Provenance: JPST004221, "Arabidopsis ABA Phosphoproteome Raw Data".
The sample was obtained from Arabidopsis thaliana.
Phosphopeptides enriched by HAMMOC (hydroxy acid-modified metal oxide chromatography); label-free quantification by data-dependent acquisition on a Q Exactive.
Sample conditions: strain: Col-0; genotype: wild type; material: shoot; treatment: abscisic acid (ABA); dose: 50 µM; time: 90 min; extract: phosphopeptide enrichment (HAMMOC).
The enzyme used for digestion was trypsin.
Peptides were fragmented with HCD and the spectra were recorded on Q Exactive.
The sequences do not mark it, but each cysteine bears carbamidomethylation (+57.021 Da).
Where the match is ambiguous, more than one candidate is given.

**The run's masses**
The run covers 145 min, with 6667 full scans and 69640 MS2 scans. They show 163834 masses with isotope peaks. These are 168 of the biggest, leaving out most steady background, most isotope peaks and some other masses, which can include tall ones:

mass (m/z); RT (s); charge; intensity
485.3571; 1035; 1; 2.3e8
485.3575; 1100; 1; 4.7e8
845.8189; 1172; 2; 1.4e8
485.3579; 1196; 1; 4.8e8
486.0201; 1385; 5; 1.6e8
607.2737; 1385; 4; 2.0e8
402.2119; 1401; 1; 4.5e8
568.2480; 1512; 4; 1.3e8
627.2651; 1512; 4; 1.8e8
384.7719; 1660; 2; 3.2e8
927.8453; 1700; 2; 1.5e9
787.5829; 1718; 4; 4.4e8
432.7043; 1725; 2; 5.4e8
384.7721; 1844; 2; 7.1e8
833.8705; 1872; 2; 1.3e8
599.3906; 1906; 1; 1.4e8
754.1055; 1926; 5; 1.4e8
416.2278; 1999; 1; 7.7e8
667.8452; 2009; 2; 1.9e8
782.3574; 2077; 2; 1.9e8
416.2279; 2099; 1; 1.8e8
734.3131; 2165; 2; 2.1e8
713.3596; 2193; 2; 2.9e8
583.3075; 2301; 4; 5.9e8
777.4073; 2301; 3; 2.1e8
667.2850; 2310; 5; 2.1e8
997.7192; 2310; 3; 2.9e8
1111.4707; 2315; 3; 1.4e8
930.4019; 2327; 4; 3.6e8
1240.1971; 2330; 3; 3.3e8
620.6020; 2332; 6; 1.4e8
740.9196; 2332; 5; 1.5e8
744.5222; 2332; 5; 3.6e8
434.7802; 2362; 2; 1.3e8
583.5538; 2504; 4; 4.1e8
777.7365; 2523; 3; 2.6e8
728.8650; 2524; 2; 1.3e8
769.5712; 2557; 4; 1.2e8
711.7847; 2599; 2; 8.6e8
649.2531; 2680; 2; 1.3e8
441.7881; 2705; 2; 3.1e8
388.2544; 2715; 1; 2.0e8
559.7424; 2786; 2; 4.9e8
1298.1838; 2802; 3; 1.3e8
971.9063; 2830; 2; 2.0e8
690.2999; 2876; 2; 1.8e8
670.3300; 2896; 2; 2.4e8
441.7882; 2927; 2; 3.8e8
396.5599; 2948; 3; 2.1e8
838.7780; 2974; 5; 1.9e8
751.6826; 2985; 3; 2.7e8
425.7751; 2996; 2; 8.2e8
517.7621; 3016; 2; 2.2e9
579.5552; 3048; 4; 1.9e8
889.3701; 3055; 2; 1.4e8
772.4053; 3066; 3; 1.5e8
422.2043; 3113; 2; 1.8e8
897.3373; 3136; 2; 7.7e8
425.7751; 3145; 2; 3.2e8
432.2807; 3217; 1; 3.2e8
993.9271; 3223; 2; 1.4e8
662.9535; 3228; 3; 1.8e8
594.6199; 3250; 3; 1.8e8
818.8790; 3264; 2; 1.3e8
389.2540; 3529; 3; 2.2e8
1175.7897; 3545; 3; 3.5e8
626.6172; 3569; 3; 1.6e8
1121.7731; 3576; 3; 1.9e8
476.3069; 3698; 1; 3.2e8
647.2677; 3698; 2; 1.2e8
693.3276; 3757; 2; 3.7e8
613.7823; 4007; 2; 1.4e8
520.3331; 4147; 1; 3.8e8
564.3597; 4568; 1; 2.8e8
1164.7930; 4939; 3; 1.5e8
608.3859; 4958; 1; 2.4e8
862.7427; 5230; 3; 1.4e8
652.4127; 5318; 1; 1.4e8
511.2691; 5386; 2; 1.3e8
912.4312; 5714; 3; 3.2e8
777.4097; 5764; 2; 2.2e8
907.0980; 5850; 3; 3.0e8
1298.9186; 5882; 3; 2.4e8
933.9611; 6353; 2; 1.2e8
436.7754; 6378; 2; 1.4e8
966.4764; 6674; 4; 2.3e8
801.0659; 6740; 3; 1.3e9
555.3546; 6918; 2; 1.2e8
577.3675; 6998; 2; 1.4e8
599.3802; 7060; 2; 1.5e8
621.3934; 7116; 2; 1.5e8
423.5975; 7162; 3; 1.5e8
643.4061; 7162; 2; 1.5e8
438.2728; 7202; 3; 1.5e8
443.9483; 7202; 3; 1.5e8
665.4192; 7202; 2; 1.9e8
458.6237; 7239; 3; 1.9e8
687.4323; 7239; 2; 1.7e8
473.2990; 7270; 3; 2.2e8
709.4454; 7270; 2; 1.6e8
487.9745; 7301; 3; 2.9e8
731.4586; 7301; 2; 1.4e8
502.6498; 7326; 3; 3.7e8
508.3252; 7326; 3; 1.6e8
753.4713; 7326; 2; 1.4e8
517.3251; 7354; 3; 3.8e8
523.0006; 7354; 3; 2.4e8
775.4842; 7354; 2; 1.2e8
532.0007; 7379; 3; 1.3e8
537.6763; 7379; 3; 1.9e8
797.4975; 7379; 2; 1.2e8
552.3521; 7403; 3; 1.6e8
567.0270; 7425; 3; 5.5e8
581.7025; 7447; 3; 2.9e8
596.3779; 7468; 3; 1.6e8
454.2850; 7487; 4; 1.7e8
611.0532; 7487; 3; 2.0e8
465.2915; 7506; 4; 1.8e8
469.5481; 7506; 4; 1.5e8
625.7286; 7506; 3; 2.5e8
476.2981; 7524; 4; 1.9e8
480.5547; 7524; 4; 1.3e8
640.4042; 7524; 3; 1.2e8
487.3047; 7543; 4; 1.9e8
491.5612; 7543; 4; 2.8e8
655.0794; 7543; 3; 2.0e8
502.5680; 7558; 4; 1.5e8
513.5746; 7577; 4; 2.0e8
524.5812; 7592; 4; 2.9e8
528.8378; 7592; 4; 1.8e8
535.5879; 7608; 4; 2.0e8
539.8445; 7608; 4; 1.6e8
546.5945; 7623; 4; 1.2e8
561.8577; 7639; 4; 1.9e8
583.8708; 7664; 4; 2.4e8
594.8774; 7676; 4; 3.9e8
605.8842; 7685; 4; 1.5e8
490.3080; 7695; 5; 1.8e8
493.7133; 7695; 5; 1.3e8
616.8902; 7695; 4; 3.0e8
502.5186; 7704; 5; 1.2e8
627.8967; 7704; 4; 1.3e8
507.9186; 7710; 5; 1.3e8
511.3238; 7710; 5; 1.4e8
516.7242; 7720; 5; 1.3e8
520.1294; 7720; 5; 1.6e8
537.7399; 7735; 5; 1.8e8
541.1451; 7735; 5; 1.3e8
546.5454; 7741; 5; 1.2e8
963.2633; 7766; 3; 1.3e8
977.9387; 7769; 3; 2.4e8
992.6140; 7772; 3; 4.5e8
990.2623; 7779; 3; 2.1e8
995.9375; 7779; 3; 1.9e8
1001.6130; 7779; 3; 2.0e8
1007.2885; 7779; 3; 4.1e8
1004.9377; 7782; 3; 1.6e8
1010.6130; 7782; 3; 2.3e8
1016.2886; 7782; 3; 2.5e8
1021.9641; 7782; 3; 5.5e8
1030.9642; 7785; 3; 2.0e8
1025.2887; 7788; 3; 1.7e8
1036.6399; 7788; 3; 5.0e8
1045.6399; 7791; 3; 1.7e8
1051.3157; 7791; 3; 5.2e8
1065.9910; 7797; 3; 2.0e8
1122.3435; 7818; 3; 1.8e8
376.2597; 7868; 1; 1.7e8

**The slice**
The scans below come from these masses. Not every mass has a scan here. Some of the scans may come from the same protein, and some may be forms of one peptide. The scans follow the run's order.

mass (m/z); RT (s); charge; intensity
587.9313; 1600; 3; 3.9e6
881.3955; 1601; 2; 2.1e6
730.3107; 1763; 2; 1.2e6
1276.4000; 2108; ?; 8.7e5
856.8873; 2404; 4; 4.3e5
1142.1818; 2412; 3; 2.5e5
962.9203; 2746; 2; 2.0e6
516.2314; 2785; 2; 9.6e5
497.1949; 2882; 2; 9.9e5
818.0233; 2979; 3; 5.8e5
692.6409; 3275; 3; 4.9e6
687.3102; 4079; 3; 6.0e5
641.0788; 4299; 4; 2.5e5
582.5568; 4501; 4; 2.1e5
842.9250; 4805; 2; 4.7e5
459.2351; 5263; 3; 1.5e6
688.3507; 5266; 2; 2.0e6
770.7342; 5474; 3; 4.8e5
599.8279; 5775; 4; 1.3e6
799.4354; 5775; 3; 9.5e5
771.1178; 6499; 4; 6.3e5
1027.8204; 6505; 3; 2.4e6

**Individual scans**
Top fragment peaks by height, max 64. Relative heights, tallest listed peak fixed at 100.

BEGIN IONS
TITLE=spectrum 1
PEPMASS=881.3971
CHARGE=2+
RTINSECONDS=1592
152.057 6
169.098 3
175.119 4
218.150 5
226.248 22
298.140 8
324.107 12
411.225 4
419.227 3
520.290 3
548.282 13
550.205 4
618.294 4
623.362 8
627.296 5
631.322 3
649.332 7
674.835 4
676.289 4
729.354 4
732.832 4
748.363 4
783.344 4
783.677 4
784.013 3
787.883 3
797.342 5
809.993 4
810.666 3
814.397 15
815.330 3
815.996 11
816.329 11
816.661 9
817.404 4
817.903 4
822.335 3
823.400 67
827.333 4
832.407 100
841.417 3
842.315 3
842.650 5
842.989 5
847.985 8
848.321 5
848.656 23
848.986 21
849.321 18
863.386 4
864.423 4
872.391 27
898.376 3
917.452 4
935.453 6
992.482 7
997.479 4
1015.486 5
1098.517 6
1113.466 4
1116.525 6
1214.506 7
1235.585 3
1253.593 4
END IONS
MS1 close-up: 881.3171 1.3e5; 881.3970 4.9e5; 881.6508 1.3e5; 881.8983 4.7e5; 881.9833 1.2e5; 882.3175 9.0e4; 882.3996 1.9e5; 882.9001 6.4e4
Interpretation: APELHTGGTAGPSS[Phospho]NSAK, toss-up; APELHTGGTAGPS[Phospho]SNSAK, toss-up; APELHTGGTAGPSSNS[Phospho]AK, long shot
The peaks do not settle the modification site.
Source protein: Mitochondrial import receptor subunit TOM20-4 (TOM20-4, P82805)
Ion assignments, assuming the first: b2 = 169.098, y2 = 218.150, b3 = 298.140, b4 = 411.225, y4 = 419.227, a5 = 520.290, b5 = 548.282, y14-H3PO4++ = 627.296, b6-H2O = 631.322, b6 = 649.332, y14++ = 676.289, y8-H3PO4 = 729.354, y15++ = 732.832, y16-H3PO4++ = 748.363, y16++ = 797.342, y8 = 827.333, parent-H3PO4++ = 832.407, b9 = 864.423, parent-H2O++ = 872.391, y9 = 898.376, b10-H2O = 917.452, b10 = 935.453, b11 = 992.482, y12-H3PO4 = 1015.486, y12 = 1113.466, y13-H3PO4 = 1116.525, y13 = 1214.506, y14-H3PO4 = 1253.593

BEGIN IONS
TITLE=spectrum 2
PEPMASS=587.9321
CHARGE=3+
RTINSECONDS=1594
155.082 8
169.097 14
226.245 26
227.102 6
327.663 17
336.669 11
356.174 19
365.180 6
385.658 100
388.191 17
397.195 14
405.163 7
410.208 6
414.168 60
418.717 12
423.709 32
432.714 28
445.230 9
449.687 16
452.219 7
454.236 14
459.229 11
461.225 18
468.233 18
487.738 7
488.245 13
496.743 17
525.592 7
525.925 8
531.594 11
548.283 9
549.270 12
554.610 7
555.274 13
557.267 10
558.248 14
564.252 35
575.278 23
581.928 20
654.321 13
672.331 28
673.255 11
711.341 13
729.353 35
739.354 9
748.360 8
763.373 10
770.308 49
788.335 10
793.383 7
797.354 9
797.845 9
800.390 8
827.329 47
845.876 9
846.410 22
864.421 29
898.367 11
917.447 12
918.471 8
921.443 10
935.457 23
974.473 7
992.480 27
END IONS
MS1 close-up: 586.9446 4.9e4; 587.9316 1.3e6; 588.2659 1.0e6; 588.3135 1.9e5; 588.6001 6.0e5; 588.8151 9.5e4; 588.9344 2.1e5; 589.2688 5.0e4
Interpretation: APELHTGGTAGPSSNS[Phospho]AK, very likely; APELHTGGTAGPSS[Phospho]NSAK, long shot
The peaks do not settle the modification site.
Source protein: Mitochondrial import receptor subunit TOM20-4 (TOM20-4, P82805)
Ion assignments, assuming the first: internal GP = 155.082, b2 = 169.097, internal PE = 227.102, y7-H3PO4++ = 336.669, y8-H3PO4++ = 365.180, y7++ = 385.658, y8-H2O++ = 405.163, y8++ = 414.168, b9-H2O++ = 423.709, b9++ = 432.714, y9++ = 449.687, b10-H2O++ = 459.229, b10++ = 468.233, b11-H2O++ = 487.738, y5-H3PO4 = 488.245, b11++ = 496.743, b5 = 548.283, parent-H3PO4+++ = 555.274, y17+++ = 564.252, y6-H3PO4 = 575.278, parent-H2O+++ = 581.928, y7-H3PO4 = 672.331, y6 = 673.255, y8-H3PO4 = 729.353, y16-H3PO4++ = 748.360, b8 = 763.373, y7 = 770.308, y16++ = 797.354, y9-H3PO4 = 800.390, y8 = 827.329, y17++ = 845.876, b9-H2O = 846.410, b9 = 864.421, y9 = 898.367, b10-H2O = 917.447, b10 = 935.457, b11-H2O = 974.473, b11 = 992.480

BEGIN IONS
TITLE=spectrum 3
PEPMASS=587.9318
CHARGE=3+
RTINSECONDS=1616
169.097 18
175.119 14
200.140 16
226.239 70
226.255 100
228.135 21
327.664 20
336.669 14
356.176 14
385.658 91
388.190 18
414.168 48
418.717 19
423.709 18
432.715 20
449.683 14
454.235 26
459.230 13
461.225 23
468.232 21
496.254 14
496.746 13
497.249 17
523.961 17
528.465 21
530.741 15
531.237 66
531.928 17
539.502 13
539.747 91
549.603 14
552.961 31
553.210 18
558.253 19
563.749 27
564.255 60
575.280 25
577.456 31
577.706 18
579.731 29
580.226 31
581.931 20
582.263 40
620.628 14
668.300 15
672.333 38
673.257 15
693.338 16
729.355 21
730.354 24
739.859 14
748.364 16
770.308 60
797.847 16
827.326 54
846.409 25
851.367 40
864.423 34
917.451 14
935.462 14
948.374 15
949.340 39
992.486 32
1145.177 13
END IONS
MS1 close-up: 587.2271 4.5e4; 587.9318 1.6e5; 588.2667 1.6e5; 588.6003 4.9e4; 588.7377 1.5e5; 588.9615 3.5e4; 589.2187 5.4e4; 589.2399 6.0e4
Interpretation: APELHTGGTAGPSSNS[Phospho]AK, toss-up; APELHTGGTAGPSS[Phospho]NSAK, long shot; APELHTGGTAGPS[Phospho]SNSAK, long shot
The peaks do not settle the modification site.
Source protein: Mitochondrial import receptor subunit TOM20-4 (TOM20-4, P82805)
Ion assignments, assuming the first: b2 = 169.097, y2-H2O = 200.140, y7-H3PO4++ = 336.669, y7++ = 385.658, y8++ = 414.168, b9-H2O++ = 423.709, b9++ = 432.715, y9++ = 449.683, b10-H2O++ = 459.230, b10++ = 468.232, b11++ = 496.746, y17+++ = 564.255, y6-H3PO4 = 575.280, parent-H2O+++ = 581.931, parent-NH3+++ = 582.263, y7-H3PO4 = 672.333, y6 = 673.257, y8-H3PO4 = 729.355, y16-H3PO4++ = 748.364, y7 = 770.308, y8 = 827.326, b9-H2O = 846.409, b9 = 864.423, b10-H2O = 917.451, b10 = 935.462, b11 = 992.486

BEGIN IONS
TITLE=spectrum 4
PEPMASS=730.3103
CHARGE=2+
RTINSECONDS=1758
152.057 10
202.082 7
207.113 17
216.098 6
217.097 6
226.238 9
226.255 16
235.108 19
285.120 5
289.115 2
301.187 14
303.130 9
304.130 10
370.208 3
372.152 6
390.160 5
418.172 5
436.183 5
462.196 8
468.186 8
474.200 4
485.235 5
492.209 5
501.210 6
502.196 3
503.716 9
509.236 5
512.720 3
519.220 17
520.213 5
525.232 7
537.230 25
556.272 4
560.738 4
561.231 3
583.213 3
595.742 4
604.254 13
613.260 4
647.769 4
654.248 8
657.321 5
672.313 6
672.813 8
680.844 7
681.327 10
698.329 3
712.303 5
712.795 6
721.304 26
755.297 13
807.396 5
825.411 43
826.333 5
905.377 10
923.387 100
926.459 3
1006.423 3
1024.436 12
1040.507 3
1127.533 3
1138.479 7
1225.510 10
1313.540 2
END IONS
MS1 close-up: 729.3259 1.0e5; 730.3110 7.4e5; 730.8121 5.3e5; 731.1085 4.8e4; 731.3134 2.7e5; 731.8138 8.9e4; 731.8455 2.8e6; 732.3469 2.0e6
Interpretation: FSSNTPATADS[Phospho]PGK, near certain
Source protein: Conserved oligomeric Golgi complex subunit 1 (COG1, Q9FFF3)
Ion assignments: internal SN = 202.082, a2 = 207.113, internal NT = 216.098, b2-H2O = 217.097, b2 = 235.108, internal SNT-H2O = 285.120, internal SSN = 289.115, y3 = 301.187, internal SNT = 303.130, b3-H2O = 304.130, y4-H3PO4 = 370.208, internal SSNT = 390.160, b4-H2O = 418.172, b4 = 436.183, y9++ = 462.196, y4 = 468.186, y5-H3PO4 = 485.235, y10-H2O++ = 503.716, a5 = 509.236, y10++ = 512.720, b5-H2O = 519.220, b5 = 537.230, y6-H3PO4 = 556.272, y11-H2O++ = 560.738, y11-NH3++ = 561.231, y5 = 583.213, y12-H2O++ = 604.254, y12++ = 613.260, y13-H2O++ = 647.769, y6 = 654.248, y7-H3PO4 = 657.321, parent-H3PO4++ = 681.327, parent-H2O++ = 721.304, y7 = 755.297, y9-H3PO4 = 825.411, y8 = 826.333, y9-H2O = 905.377, y9 = 923.387, y10-H3PO4 = 926.459, y10-H2O = 1006.423, y10 = 1024.436, y11-H3PO4 = 1040.507, y12-H3PO4 = 1127.533, y11 = 1138.479, y12 = 1225.510

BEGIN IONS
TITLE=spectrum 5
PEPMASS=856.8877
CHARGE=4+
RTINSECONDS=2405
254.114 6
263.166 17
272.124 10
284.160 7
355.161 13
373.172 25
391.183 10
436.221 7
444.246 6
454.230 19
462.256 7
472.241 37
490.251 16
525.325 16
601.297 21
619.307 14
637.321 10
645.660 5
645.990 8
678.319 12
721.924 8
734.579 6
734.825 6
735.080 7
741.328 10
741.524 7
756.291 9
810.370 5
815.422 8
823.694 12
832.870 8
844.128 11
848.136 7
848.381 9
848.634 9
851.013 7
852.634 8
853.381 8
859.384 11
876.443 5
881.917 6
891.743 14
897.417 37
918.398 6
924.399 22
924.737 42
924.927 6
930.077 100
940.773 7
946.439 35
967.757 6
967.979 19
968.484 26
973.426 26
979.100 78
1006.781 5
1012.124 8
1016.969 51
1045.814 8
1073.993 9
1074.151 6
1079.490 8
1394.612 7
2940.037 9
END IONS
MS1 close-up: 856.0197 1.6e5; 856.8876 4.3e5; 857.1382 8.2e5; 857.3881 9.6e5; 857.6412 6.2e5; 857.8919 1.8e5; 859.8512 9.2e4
Interpretation: TSTTVFPDNSNNNPSSSSAQQRPNNSS[Phospho]PPRR, long shot; TSTTVFPDNSNNNPSSSS[Phospho]AQQRPNNSSPPRR, long shot; TSTTVFPDNSNNNPSS[Phospho]SSAQQRPNNSSPPRR, long shot; TSTTVFPDNSNNNPSSS[Phospho]SAQQRPNNSSPPRR, long shot
The peaks do not settle the modification site.
Source protein: BEL1-like homeodomain protein 9 (BLH9, Q9LZM8), if the peptide is right
Ion assignments, assuming the first: y4++ = 263.166, b3-H2O = 272.124, b4-H2O = 373.172, b4 = 391.183, a5 = 462.256, b5-H2O = 472.241, b5 = 490.251, y4 = 525.325, b6-H2O = 619.307, b6 = 637.321, y18+++ = 678.319, parent-NH3++++ = 852.634, y23+++ = 859.384, y16++ = 924.927, y25+++ = 930.077, y18-H3PO4++ = 967.979, y18-H3PO4++ isotope = 968.484, y26+++ = 979.100, y27+++ = 1012.124, y18++ = 1016.969, y28+++ = 1045.814, y19++ = 1073.993, y29+++ = 1079.490, y25++ = 1394.612

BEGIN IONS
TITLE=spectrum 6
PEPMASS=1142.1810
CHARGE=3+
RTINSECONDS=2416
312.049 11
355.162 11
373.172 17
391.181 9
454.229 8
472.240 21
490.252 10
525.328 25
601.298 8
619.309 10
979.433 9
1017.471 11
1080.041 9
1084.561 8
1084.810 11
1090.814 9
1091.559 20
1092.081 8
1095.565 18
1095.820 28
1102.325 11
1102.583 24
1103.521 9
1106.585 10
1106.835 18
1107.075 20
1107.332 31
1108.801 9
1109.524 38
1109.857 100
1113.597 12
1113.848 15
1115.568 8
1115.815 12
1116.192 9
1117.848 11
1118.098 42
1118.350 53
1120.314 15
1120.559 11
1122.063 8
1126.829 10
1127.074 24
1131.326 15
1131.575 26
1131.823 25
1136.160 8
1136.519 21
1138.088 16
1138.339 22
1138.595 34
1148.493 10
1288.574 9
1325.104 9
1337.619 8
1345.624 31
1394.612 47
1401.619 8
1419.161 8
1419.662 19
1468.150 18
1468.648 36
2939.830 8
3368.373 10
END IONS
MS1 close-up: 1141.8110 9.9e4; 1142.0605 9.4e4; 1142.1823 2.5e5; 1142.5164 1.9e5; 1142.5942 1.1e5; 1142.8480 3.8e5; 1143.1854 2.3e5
Interpretation: TSTTVFPDNSNNNPSSSSAQQRPNNSS[Phospho]PPRR, toss-up; TSTTVFPDNSNNNPSSSSAQQRPNNS[Phospho]SPPRR, long shot
The peaks do not settle the modification site.
Source protein: BEL1-like homeodomain protein 9 (BLH9, Q9LZM8), if the peptide is right
Ion assignments, assuming the first: b4-H2O = 373.172, b4 = 391.181, b5-H2O = 472.240, b5 = 490.252, y4 = 525.328, b6-H2O = 619.309, parent-H3PO4+++ = 1109.524, parent-H3PO4+++ isotope = 1109.857, y23++ = 1288.574, y25-H3PO4++ = 1345.624, y25++ = 1394.612, b27-H3PO4++ = 1401.619, y26-H3PO4++ = 1419.161, y26-H3PO4++ isotope = 1419.662, y26++ = 1468.150, y26++ isotope = 1468.648

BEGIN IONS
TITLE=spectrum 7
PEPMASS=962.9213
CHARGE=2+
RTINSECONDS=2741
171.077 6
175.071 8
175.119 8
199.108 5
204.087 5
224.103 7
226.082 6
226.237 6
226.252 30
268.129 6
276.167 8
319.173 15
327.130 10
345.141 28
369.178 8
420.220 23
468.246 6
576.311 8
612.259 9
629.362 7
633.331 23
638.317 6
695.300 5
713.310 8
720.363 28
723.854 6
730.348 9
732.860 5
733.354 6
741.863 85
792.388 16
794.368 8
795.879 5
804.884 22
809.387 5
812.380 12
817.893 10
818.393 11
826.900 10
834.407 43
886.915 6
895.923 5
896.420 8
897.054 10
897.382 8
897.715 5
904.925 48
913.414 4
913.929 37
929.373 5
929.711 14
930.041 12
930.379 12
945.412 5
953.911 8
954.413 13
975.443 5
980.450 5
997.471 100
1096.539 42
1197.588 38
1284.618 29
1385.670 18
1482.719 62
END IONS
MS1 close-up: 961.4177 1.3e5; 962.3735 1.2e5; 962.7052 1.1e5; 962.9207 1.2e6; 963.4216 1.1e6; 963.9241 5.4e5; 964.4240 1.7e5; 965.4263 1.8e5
Interpretation: SSS[Phospho]TPTSTVYNSGGVTGSR, likely; SSST[Phospho]PTSTVYNSGGVTGSR, long shot; S[Phospho]SSTPTSTVYNSGGVTGSR, long shot; SS[Phospho]STPTSTVYNSGGVTGSR, long shot
The peaks do not settle the modification site.
Source protein: Kinesin-like protein KIN-7M, chloroplastic (KIN7M, Q9SJU0)
Ion assignments, assuming the first: b2 = 175.071, y1 = 175.119, internal TP = 199.108, y3 = 319.173, b4-H3PO4 = 345.141, y4 = 420.220, y6 = 576.311, y7 = 633.331, y8 = 720.363, y15-H2O++ = 732.860, y15-NH3++ = 733.354, y15++ = 741.863, y16++ = 792.388, y17-H3PO4++ = 826.900, y9 = 834.407, parent-H3PO4++ = 913.929, parent-H2O++ = 953.911, parent-NH3++ = 954.413, y10-NH3 = 980.450, y10 = 997.471, y11 = 1096.539, y12 = 1197.588, y13 = 1284.618, y14 = 1385.670, y15 = 1482.719

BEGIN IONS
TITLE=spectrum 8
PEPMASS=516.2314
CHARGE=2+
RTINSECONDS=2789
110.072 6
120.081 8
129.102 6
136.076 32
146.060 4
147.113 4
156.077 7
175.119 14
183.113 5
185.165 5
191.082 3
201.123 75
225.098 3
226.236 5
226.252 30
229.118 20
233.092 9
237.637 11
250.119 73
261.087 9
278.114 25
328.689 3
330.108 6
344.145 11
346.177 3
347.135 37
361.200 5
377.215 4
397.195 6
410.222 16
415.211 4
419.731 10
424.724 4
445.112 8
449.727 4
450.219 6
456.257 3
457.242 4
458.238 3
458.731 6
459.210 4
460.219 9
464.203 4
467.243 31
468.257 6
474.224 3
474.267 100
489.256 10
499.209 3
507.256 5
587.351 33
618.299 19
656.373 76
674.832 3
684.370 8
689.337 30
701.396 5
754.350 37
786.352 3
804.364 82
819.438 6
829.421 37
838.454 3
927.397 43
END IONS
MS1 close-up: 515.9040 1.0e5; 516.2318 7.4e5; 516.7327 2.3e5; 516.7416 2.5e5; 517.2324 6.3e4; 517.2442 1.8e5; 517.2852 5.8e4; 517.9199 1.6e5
Interpretation: NYS[Phospho]LPTTR, near certain
Source protein: UDP-rhamnose/UDP-galactose transporter 5 (URGT5, Q9SZ96) (or a close relative)
Ion assignments: immonium Y = 136.076, y1 = 175.119, y4++ = 237.637, a2 = 250.119, b2-NH3 = 261.087, b2 = 278.114, y6-H3PO4++ = 328.689, b3-H3PO4 = 347.135, y3 = 377.215, y7-H3PO4++ = 410.222, b3 = 445.112, y4-H2O = 456.257, y4-NH3 = 457.242, y7++ = 459.210, b4-H3PO4 = 460.219, parent-H3PO4++ = 467.243, y4 = 474.267, y5 = 587.351, y6-H3PO4 = 656.373, y6 = 754.350, y7-H3PO4 = 819.438

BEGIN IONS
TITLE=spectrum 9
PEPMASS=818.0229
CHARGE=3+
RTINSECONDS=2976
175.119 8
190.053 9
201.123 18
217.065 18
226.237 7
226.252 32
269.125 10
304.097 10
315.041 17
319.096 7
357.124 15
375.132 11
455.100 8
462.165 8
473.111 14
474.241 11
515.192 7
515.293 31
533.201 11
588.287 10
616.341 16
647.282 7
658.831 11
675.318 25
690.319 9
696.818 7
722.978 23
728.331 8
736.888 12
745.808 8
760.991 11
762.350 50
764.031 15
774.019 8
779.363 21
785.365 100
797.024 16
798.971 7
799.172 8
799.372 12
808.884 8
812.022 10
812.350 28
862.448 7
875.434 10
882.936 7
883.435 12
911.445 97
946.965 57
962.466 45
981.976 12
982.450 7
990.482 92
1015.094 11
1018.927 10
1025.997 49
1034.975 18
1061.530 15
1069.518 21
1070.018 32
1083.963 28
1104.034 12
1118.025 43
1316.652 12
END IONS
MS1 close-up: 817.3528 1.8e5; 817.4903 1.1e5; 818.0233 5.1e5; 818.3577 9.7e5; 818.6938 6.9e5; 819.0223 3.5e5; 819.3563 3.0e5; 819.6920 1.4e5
Interpretation: M[Oxidation]S[Phospho]SASAGEYRPSAVSLSSNGGGQR, near certain
Source protein: Conserved oligomeric Golgi complex subunit 1 (COG1, Q9FFF3)
Ion assignments: y1 = 175.119, internal SL = 201.123, b2-H3PO4 = 217.065, b3-H3PO4 = 304.097, b2 = 315.041, b4-H3PO4 = 375.132, b4-H2O = 455.100, b5-H3PO4 = 462.165, b4 = 473.111, y5 = 474.241, b6-H3PO4 = 533.201, y6 = 588.287, b13-H3PO4++ = 647.282, y14++ = 658.831, y7 = 675.318, b14-H3PO4++ = 696.818, y15++ = 736.888, b14++ = 745.808, y8 = 762.350, parent-H3PO4+++ = 785.365, parent-H2O+++ = 812.022, parent-NH3+++ = 812.350, y9 = 875.434, y17++ = 882.936, y17++ isotope = 883.435, y18++ = 911.445, y19++ = 946.965, y10 = 962.466, y20-NH3++ = 981.976, y20++ = 990.482, y21++ = 1025.997, y11 = 1061.530, y22++ = 1069.518, y22++ isotope = 1070.018, y23-H3PO4++ = 1104.034, y14 = 1316.652

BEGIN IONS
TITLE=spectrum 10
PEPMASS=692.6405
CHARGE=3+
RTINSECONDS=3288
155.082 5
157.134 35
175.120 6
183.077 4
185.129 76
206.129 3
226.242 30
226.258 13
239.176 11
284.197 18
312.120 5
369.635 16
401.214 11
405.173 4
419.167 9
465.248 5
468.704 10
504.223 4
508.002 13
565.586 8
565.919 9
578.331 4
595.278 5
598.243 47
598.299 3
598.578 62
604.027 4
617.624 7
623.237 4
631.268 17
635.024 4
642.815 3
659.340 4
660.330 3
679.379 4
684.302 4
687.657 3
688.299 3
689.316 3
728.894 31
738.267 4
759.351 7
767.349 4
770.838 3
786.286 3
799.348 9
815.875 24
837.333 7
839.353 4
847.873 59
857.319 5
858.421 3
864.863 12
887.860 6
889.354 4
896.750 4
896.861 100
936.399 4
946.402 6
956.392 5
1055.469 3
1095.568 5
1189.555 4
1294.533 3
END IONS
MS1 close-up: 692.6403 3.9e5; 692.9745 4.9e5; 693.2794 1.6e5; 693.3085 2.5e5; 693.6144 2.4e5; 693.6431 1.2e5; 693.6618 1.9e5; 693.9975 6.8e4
Interpretation: ALVPGCGGGHDVVAM[Oxidation]AS[Phospho]PER, near certain
Source protein: Thiocyanate methyltransferase 1 (HOL1, Q0WP12)
Ion assignments: internal PG = 155.082, a2 = 157.134, y1 = 175.120, b2 = 185.129, b3 = 284.197, y3 = 401.214, y17+++ = 598.243, b6 = 598.299, y17+++ isotope = 598.578, y18+++ = 631.268, y7-H3PO4 = 759.351, y15-H3PO4++ = 770.838, y6 = 786.286, y16-H3PO4++ = 799.348, y17-H3PO4++ = 847.873, y7 = 857.319, y8-H3PO4 = 858.421, y17-CH4SO++ = 864.863, y17-H2O++ = 887.860, y17++ = 896.861, y18++ = 946.402, y8 = 956.392, y9 = 1055.469

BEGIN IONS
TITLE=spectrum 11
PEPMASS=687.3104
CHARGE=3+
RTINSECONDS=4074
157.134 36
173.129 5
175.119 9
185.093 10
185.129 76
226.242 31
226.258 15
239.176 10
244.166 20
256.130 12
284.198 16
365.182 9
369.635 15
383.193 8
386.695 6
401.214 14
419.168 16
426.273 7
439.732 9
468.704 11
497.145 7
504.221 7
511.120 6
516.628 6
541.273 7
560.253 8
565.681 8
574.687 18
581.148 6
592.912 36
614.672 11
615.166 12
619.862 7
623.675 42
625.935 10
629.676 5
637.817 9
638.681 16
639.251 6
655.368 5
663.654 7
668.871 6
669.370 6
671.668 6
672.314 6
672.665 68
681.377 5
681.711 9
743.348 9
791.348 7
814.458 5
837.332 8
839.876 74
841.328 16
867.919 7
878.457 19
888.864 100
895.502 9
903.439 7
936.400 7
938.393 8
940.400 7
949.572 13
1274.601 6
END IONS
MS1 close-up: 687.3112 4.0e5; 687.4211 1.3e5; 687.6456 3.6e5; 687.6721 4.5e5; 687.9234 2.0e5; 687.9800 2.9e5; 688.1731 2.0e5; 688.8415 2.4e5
Compared with scan 10, the neutral mass is about 15.99 Da lighter. Shared peaks include that scan's b2, b3, y1 and y3. Shifted by that mass, divided by the ion's charge: scan 10's y7 to 841.328, y8 to 940.400, y17++ to 888.864, y17+++ to 592.912, y18++ to 938.393.
Interpretation: ALVPGCGGGHDVVAMAS[Phospho]PER, very likely
Source protein: Thiocyanate methyltransferase 1 (HOL1, Q0WP12)
Ion assignments: a2 = 157.134, y1 = 175.119, b2 = 185.129, b3 = 284.198, y3 = 401.214, y5-H3PO4 = 541.273, y17+++ = 592.912, y18+++ = 625.935, y5 = 639.251, y6-H3PO4 = 672.314, y7-H3PO4 = 743.348, y16-H3PO4++ = 791.348, y17-H3PO4++ = 839.876, y7 = 841.328, y17++ = 888.864, y18++ = 938.393, y8 = 940.400

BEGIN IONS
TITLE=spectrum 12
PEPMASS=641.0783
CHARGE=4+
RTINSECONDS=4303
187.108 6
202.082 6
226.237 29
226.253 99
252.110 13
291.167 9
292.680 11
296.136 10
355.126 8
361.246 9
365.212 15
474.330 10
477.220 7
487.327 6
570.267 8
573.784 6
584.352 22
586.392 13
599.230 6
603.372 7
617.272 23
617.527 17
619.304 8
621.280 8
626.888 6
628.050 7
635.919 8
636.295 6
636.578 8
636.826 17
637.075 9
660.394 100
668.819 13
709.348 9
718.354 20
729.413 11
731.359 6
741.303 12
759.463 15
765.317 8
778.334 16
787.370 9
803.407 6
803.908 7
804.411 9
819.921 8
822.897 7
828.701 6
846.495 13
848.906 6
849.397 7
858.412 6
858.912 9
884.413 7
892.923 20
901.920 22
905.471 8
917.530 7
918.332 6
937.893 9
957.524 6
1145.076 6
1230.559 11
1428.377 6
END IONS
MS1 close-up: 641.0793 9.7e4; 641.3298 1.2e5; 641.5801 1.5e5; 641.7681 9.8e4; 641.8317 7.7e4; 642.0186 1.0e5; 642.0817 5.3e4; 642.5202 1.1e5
Interpretation: GDEEELSKENVKNTAASVGEITLK, very likely
Source protein: Oxygen-evolving enhancer protein 1-2, chloroplastic (PSBO2, Q9S841)
Ion assignments: y3 = 361.246, y4 = 474.330, y5 = 603.372, parent-H2O++++ = 636.578, parent-NH3++++ = 636.826, parent-NH3++++ isotope = 637.075, y6 = 660.394, y7 = 759.463, b14++ = 787.370, b15++ = 822.897, y8 = 846.495, b16-H2O++ = 849.397, b16++ = 858.412, b16++ isotope = 858.912, b17-H2O++ = 892.923, b17++ = 901.920, y9 = 917.530, b11 = 1230.559

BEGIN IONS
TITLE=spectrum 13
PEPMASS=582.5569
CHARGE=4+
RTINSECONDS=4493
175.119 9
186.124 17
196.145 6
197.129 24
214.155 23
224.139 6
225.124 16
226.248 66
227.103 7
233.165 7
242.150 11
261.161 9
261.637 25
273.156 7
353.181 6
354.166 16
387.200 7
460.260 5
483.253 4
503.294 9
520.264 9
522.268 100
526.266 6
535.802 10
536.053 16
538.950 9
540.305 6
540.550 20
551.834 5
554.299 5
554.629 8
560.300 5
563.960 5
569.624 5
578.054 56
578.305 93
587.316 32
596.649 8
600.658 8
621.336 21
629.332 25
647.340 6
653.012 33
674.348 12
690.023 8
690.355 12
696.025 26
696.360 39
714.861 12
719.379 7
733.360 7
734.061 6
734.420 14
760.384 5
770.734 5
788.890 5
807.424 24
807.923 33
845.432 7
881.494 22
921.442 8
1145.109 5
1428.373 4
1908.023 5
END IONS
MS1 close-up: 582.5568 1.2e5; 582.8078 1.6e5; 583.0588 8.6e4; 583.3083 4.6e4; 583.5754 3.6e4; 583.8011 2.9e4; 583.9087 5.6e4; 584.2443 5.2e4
Interpretation: QLEASGKPESFSGKFLVPSYR, very likely
Source protein: Oxygen-evolving enhancer protein 1-2, chloroplastic (PSBO2, Q9S841)
Ion assignments: y1 = 175.119, internal GK = 186.124, internal VP = 197.129, a2 = 214.155, b2-H2O = 224.139, b2-NH3 = 225.124, internal PE = 227.103, internal FL-CO = 233.165, b2 = 242.150, internal FL = 261.161, y4++ = 261.637, internal SGK = 273.156, b3-H2O = 353.181, b3-NH3 = 354.166, y4 = 522.268, parent-H2O++++ = 578.054, parent-NH3++++ = 578.305, y5 = 621.336, y17+++ = 629.332, y18+++ = 653.012, y19+++ = 696.025, y19+++ isotope = 696.360, b14-H2O++ = 714.861, y6 = 734.420, b15-NH3++ = 788.890, y14++ = 807.424, y14++ isotope = 807.923, b16-NH3++ = 845.432, y7 = 881.494

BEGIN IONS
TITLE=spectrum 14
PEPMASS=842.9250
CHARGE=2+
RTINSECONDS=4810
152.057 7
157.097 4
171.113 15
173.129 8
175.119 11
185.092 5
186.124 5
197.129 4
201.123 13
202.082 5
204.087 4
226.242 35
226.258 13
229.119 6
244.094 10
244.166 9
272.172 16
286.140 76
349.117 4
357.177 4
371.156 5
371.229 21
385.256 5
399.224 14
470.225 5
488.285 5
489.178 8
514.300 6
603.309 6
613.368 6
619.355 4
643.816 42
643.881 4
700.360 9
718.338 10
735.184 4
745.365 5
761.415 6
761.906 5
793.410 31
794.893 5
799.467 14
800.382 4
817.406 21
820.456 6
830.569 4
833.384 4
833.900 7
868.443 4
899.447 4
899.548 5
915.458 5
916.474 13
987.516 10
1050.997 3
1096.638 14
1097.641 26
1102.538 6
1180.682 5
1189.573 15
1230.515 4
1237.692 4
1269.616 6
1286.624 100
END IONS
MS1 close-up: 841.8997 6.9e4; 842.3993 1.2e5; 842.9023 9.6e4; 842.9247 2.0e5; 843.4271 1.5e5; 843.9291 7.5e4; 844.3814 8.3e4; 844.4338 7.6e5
Interpretation: GIDLPSDAVVDDNNIK, near certain
Source protein: Phosphoglycerate mutase-like protein 1 (At5g64460, Q9FGF0)
Ion assignments: internal PS-CO = 157.097, b2 = 171.113, internal PS = 185.092, internal ID-CO = 201.123, internal ID = 229.119, b3 = 286.140, internal PSDA = 371.156, a4 = 371.229, b4 = 399.224, internal PSDAV = 470.225, y4 = 488.285, y5 = 603.309, y12++ = 643.816, y13++ = 700.360, y6 = 718.338, y7-NH3 = 800.382, y7 = 817.406, b9 = 868.443, y8-NH3 = 899.447, y8 = 916.474, y9 = 987.516, y10 = 1102.538, y11 = 1189.573, y12 = 1286.624

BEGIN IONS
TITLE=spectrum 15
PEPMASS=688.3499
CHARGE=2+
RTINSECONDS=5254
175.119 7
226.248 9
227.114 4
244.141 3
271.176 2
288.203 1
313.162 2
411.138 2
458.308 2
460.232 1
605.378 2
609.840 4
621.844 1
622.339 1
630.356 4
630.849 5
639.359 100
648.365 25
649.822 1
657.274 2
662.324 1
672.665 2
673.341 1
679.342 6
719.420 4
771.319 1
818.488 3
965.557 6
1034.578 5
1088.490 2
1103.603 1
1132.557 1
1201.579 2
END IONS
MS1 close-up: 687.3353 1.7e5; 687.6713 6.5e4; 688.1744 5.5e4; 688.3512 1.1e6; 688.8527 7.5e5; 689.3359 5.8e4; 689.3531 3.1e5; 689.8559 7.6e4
Interpretation: SRS[Phospho]FVNFGLIR, near certain
Source protein: ACT domain-containing protein ACR5 (ACR5, Q9ZPQ8)
Ion assignments: y1 = 175.119, b2-NH3 = 227.114, b2 = 244.141, y2-NH3 = 271.176, y2 = 288.203, b3-H3PO4 = 313.162, b3 = 411.138, y4 = 458.308, b4-H3PO4 = 460.232, y5 = 605.378, parent-H3PO4++ = 639.359, b5 = 657.274, b6-H3PO4 = 673.341, parent-H2O++ = 679.342, y6 = 719.420, b6 = 771.319, y7 = 818.488, y8 = 965.557, y9-H3PO4 = 1034.578, b9 = 1088.490, b10-H3PO4 = 1103.603, y9 = 1132.557, b10 = 1201.579

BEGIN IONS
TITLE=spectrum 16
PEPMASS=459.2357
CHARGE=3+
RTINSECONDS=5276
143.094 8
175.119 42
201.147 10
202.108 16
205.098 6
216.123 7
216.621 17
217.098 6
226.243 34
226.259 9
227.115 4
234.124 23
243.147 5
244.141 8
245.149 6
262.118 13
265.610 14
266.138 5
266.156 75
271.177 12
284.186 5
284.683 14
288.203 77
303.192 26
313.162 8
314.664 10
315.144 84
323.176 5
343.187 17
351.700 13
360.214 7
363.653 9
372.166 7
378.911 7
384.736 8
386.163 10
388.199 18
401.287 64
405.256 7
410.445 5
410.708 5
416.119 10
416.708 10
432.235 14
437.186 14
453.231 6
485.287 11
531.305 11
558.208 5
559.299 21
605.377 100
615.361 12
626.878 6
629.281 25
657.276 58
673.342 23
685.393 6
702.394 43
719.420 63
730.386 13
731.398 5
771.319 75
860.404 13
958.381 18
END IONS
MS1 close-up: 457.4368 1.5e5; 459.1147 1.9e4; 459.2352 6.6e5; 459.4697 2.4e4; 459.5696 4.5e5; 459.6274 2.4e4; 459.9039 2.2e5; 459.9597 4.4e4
Same neutral mass as scan 15, in a different charge state and at about the same time. Recurring here: that scan's b2, b5, b6, y1, y2, y5 and y6.
Interpretation: SRS[Phospho]FVNFGLIR, near certain
Source protein: ACT domain-containing protein ACR5 (ACR5, Q9ZPQ8)
Ion assignments: y1 = 175.119, y3++ = 201.147, internal FG = 205.098, b2-NH3 = 227.115, internal NF-CO = 234.124, b2 = 244.141, internal NF = 262.118, y2-NH3 = 271.177, y2 = 288.203, y5++ = 303.192, b3-H3PO4 = 313.162, y6-NH3++ = 351.700, y6++ = 360.214, b6++ = 386.163, y3 = 401.287, b7-H3PO4++ = 410.708, parent-H2O+++ = 453.231, b4 = 558.208, b5-H3PO4 = 559.299, y5 = 605.377, a5 = 629.281, b5 = 657.276, b6-H3PO4 = 673.342, y6-NH3 = 702.394, y6 = 719.420, b6 = 771.319, b8-NH3 = 958.381

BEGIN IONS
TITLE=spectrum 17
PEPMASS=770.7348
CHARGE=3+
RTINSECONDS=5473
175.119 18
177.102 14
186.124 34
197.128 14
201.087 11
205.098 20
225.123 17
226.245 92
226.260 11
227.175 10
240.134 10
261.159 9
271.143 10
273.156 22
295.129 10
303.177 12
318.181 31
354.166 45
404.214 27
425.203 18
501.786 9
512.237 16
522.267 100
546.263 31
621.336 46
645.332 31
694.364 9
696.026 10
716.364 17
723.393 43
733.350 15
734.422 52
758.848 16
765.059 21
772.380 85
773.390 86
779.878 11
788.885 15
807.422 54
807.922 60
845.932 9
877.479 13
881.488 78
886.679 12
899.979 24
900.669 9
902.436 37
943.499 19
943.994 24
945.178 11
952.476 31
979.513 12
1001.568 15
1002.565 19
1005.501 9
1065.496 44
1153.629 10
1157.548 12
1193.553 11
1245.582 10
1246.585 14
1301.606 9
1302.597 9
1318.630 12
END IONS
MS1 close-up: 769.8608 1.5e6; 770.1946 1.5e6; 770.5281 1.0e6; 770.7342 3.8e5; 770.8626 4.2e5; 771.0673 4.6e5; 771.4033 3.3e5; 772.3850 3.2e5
Compared with scan 13, this peptide measures about 17.02 Da lighter. Recurring here: that scan's y1, y4, y5, y6, y7, y14++ and y19+++.
Interpretation: [Gln->pyro-Glu]-QLEASGKPESFSGKFLVPSYR, near certain
Source protein: Oxygen-evolving enhancer protein 1-2, chloroplastic (PSBO2, Q9S841)
Ion assignments: y1 = 175.119, a2 = 197.128, b2 = 225.123, internal SGK = 273.156, b3 = 354.166, b4 = 425.203, b5 = 512.237, y4 = 522.267, y5 = 621.336, y19+++ = 696.026, y6 = 734.422, parent-NH3+++ = 765.059, b15-H2O++ = 779.878, b15++ = 788.885, y14++ = 807.422, y14++ isotope = 807.922, y7 = 881.488, y16++ = 899.979, y10 = 1153.629, b11 = 1157.548, b13 = 1301.606

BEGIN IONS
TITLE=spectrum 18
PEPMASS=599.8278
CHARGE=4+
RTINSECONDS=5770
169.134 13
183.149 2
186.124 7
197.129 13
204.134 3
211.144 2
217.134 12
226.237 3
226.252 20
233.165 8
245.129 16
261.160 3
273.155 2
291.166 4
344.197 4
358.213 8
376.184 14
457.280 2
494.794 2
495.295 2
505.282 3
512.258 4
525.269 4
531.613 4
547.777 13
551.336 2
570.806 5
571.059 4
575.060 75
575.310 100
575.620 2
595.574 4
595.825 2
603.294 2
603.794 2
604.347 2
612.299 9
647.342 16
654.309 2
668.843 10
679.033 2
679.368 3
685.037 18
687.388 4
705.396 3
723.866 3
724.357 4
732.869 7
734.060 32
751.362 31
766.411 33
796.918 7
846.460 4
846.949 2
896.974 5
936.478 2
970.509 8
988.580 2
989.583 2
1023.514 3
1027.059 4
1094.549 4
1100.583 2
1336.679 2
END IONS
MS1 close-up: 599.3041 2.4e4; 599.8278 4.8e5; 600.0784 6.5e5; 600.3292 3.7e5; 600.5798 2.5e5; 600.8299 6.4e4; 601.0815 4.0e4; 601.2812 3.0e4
Interpretation: VPFLFTVKQLEASGKPESFSGK, near certain
Source protein: Oxygen-evolving enhancer protein 1-2, chloroplastic (PSBO2, Q9S841)
Ion assignments: a2 = 169.134, y2-H2O = 186.124, b2 = 197.129, y2 = 204.134, internal PF-CO = 217.134, internal FL-CO = 233.165, internal PF = 245.129, internal FL = 261.160, y3-H2O = 273.155, y3 = 291.166, b3 = 344.197, internal PFL = 358.213, y7++ = 376.184, b4 = 457.280, internal PFLF = 505.282, y10++ = 512.258, y5 = 525.269, y15+++ = 531.613, y11++ = 547.777, y21++++ = 575.060, y21++++ isotope = 575.310, parent-NH3++++ = 595.574, parent-NH3++++ isotope = 595.825, y12-H2O++ = 603.294, y12-H2O++ isotope = 603.794, b5 = 604.347, y12++ = 612.299, y18+++ = 647.342, y6 = 654.309, y13++ = 668.843, y19+++ = 685.037, b12++ = 687.388, b6 = 705.396, y14-H2O++ = 723.866, y14-NH3++ = 724.357, y14++ = 732.869, y20+++ = 734.060, y7 = 751.362, y21+++ = 766.411, y15++ = 796.918, y16++ = 846.460, y17++ = 896.974, y9 = 936.478, y18++ = 970.509, y10 = 1023.514, y19++ = 1027.059, y11 = 1094.549, y20++ = 1100.583, y13 = 1336.679

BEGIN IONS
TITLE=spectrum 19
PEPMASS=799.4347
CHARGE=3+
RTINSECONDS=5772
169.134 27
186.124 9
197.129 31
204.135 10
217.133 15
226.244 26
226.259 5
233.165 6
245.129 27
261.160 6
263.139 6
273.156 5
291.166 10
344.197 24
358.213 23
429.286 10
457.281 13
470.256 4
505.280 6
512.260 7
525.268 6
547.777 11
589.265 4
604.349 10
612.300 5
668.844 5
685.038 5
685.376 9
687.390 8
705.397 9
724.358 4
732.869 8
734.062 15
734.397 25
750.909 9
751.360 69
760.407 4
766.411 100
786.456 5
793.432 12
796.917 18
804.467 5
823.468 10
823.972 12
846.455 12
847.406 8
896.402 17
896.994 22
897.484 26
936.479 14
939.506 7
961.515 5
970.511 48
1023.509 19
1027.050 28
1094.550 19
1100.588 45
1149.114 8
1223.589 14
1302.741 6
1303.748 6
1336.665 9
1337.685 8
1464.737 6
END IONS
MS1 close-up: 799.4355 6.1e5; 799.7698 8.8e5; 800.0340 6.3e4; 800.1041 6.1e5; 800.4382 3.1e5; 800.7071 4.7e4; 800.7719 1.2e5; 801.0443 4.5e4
Same neutral mass as scan 18, in a different charge state and at about the same time. Shared peaks include scan 18's y15++, y16++, y18++, y19++, y19+++, y20++, y20+++ and y21+++.
Interpretation: VPFLFTVKQLEASGKPESFSGK, near certain
Source protein: Oxygen-evolving enhancer protein 1-2, chloroplastic (PSBO2, Q9S841)
Ion assignments: a2 = 169.134, y2-H2O = 186.124, b2 = 197.129, y2 = 204.135, internal PF-CO = 217.133, internal FL-CO = 233.165, internal PF = 245.129, internal FL = 261.160, y5++ = 263.139, y3-H2O = 273.156, y3 = 291.166, b3 = 344.197, internal PFL = 358.213, a4 = 429.286, b4 = 457.281, internal PFLF = 505.280, y10++ = 512.260, y5 = 525.268, y11++ = 547.777, b5 = 604.349, y12++ = 612.300, y13++ = 668.844, y19+++ = 685.038, y19+++ isotope = 685.376, b12++ = 687.390, b6 = 705.397, y14-NH3++ = 724.358, y14++ = 732.869, y20+++ = 734.062, y20+++ isotope = 734.397, b14-NH3++ = 750.909, y7 = 751.360, y21+++ = 766.411, b7-H2O = 786.456, parent-H2O+++ = 793.432, y15++ = 796.917, b7 = 804.467, b15++ = 823.468, b15++ isotope = 823.972, y16++ = 846.455, y9 = 936.479, y18-H2O++ = 961.515, y18++ = 970.511, y10 = 1023.509, y19++ = 1027.050, y11 = 1094.550, y20++ = 1100.588, y21++ = 1149.114, y12 = 1223.589, b11 = 1302.741, b11 isotope = 1303.748, y13 = 1336.665, y14 = 1464.737

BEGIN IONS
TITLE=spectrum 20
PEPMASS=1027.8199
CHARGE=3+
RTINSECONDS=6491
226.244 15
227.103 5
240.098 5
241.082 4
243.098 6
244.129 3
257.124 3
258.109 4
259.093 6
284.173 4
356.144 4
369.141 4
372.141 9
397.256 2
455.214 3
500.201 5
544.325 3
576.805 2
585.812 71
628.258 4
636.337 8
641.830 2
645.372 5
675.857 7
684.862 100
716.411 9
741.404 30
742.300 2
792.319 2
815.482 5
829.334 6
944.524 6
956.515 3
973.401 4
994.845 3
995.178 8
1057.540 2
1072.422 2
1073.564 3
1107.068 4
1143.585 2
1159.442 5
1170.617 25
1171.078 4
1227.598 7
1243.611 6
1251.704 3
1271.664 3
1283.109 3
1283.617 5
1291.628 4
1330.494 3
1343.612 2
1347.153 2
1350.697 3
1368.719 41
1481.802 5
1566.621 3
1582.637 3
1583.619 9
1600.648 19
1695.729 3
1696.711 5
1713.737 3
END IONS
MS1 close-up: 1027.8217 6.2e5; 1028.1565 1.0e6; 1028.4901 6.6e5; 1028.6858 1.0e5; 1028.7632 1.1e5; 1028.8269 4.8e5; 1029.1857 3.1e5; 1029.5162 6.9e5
Interpretation: [Acetyl]-AEEQQNSDQSNGGNVIPTPEEVATFLHK, near certain
Source protein: Thiocyanate methyltransferase 1 (HOL1, Q0WP12)
Ion assignments: internal PE = 227.103, internal EQ-H2O = 240.098, internal EE-H2O = 241.082, b2 = 243.098, internal QQ = 257.124, internal EQ = 258.109, internal EE = 259.093, y2 = 284.173, internal PEE = 356.144, b3 = 372.141, y3 = 397.256, internal PEEV = 455.214, b4 = 500.201, y4 = 544.325, y10-H2O++ = 576.805, y10++ = 585.812, b5 = 628.258, y11++ = 636.337, y5 = 645.372, y12-H2O++ = 675.857, y12++ = 684.862, y6 = 716.411, y13++ = 741.404, b6 = 742.300, y7 = 815.482, b7 = 829.334, y8 = 944.524, b9 = 1072.422, y9 = 1073.564, b10 = 1159.442, y10 = 1170.617, y23++ = 1227.598, y11 = 1271.664, y24-NH3++ = 1283.109, y24-NH3++ isotope = 1283.617, y24++ = 1291.628, y25-NH3++ = 1347.153, y12-H2O = 1350.697, y12 = 1368.719, y13 = 1481.802, b15-H2O = 1582.637, b15-NH3 = 1583.619, b15 = 1600.648, b16-H2O = 1695.729, b16-NH3 = 1696.711, b16 = 1713.737

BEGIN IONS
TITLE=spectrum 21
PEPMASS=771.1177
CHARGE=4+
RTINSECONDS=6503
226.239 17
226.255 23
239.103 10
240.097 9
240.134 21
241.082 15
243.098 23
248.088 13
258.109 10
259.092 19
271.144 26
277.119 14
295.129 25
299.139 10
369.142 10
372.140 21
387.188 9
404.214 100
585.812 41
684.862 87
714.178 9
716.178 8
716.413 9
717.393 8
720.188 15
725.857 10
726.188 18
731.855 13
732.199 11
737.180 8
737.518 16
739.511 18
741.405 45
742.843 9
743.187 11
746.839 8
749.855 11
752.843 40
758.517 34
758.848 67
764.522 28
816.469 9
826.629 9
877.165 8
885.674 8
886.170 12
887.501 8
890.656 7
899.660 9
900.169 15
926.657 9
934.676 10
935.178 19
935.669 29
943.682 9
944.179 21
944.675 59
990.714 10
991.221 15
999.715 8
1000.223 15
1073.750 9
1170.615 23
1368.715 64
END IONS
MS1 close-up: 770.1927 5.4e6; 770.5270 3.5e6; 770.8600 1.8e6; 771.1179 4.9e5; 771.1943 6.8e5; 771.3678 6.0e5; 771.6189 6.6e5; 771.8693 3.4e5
Same neutral mass as scan 20, in a different charge state and at about the same time. The peaks in common include that scan's b2, b3, y6, y10, y10++, y12, y12++ and y13++.
Interpretation: [Acetyl]-AEEQQNSDQSNGGNVIPTPEEVATFLHK, toss-up
Source protein: Thiocyanate methyltransferase 1 (HOL1, Q0WP12), if the peptide is right
Ion assignments: b2 = 243.098, b3 = 372.140, y10++ = 585.812, y12++ = 684.862, y6 = 716.413, y13++ = 741.405, y10 = 1170.615, y12 = 1368.715

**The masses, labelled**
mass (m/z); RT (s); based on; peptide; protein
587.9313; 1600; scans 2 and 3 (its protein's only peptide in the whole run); APELHTGGTAGPSSNS[Phospho]AK (site uncertain); TOM20-4 (rests on one peptide)
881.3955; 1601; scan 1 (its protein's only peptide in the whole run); APELHTGGTAGPSS[Phospho]NSAK (site uncertain); TOM20-4 (rests on one peptide)
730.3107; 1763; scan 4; FSSNTPATADS[Phospho]PGK; COG1
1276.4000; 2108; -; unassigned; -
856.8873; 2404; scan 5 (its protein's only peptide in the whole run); TSTTVFPDNSNNNPSSSSAQQRPNNSS[Phospho]PPRR (only a guess); BLH9, if the peptide is right (rests on one peptide)
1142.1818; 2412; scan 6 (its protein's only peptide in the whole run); TSTTVFPDNSNNNPSSSSAQQRPNNSS[Phospho]PPRR (only a guess); BLH9, if the peptide is right (rests on one peptide)
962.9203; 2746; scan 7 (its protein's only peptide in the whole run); SSS[Phospho]TPTSTVYNSGGVTGSR (site uncertain); KIN7M (rests on one peptide)
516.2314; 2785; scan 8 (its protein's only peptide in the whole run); NYS[Phospho]LPTTR; URGT5 (or a close relative) (rests on one peptide)
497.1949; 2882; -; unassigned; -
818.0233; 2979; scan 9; M[Oxidation]S[Phospho]SASAGEYRPSAVSLSSNGGGQR; COG1
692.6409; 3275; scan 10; ALVPGCGGGHDVVAM[Oxidation]AS[Phospho]PER; HOL1
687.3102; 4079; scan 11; ALVPGCGGGHDVVAMAS[Phospho]PER; HOL1
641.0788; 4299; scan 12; GDEEELSKENVKNTAASVGEITLK; PSBO2
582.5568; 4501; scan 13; QLEASGKPESFSGKFLVPSYR; PSBO2
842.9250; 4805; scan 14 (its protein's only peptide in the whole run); GIDLPSDAVVDDNNIK; At5g64460 (rests on one peptide)
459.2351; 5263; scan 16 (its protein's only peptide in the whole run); SRS[Phospho]FVNFGLIR; ACR5 (rests on one peptide)
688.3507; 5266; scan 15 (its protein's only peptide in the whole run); SRS[Phospho]FVNFGLIR; ACR5 (rests on one peptide)
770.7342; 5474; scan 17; [Gln->pyro-Glu]-QLEASGKPESFSGKFLVPSYR; PSBO2
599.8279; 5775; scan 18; VPFLFTVKQLEASGKPESFSGK; PSBO2
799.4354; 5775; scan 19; VPFLFTVKQLEASGKPESFSGK; PSBO2
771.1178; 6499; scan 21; [Acetyl]-AEEQQNSDQSNGGNVIPTPEEVATFLHK (uncertain); HOL1, if the peptide is right
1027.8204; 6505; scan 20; [Acetyl]-AEEQQNSDQSNGGNVIPTPEEVATFLHK; HOL1

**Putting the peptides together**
- Scans 4 and 9: 2 peptides of Conserved oligomeric Golgi complex subunit 1 (COG1, Q9FFF3). These scans cover residues 3-26 and 656-669 of its 1068 residues.
- Scans 10, 11 and 20: 2 peptides of Thiocyanate methyltransferase 1 (HOL1, Q0WP12). These scans cover residues 2-29 and 70-89 of its 227 residues. Scan 21 may belong here too.
- Scans 12, 13, 17, 18 and 19: 3 peptides of Oxygen-evolving enhancer protein 1-2, chloroplastic (PSBO2, Q9S841). These scans cover residues 208-236 and 264-287 of its 331 residues.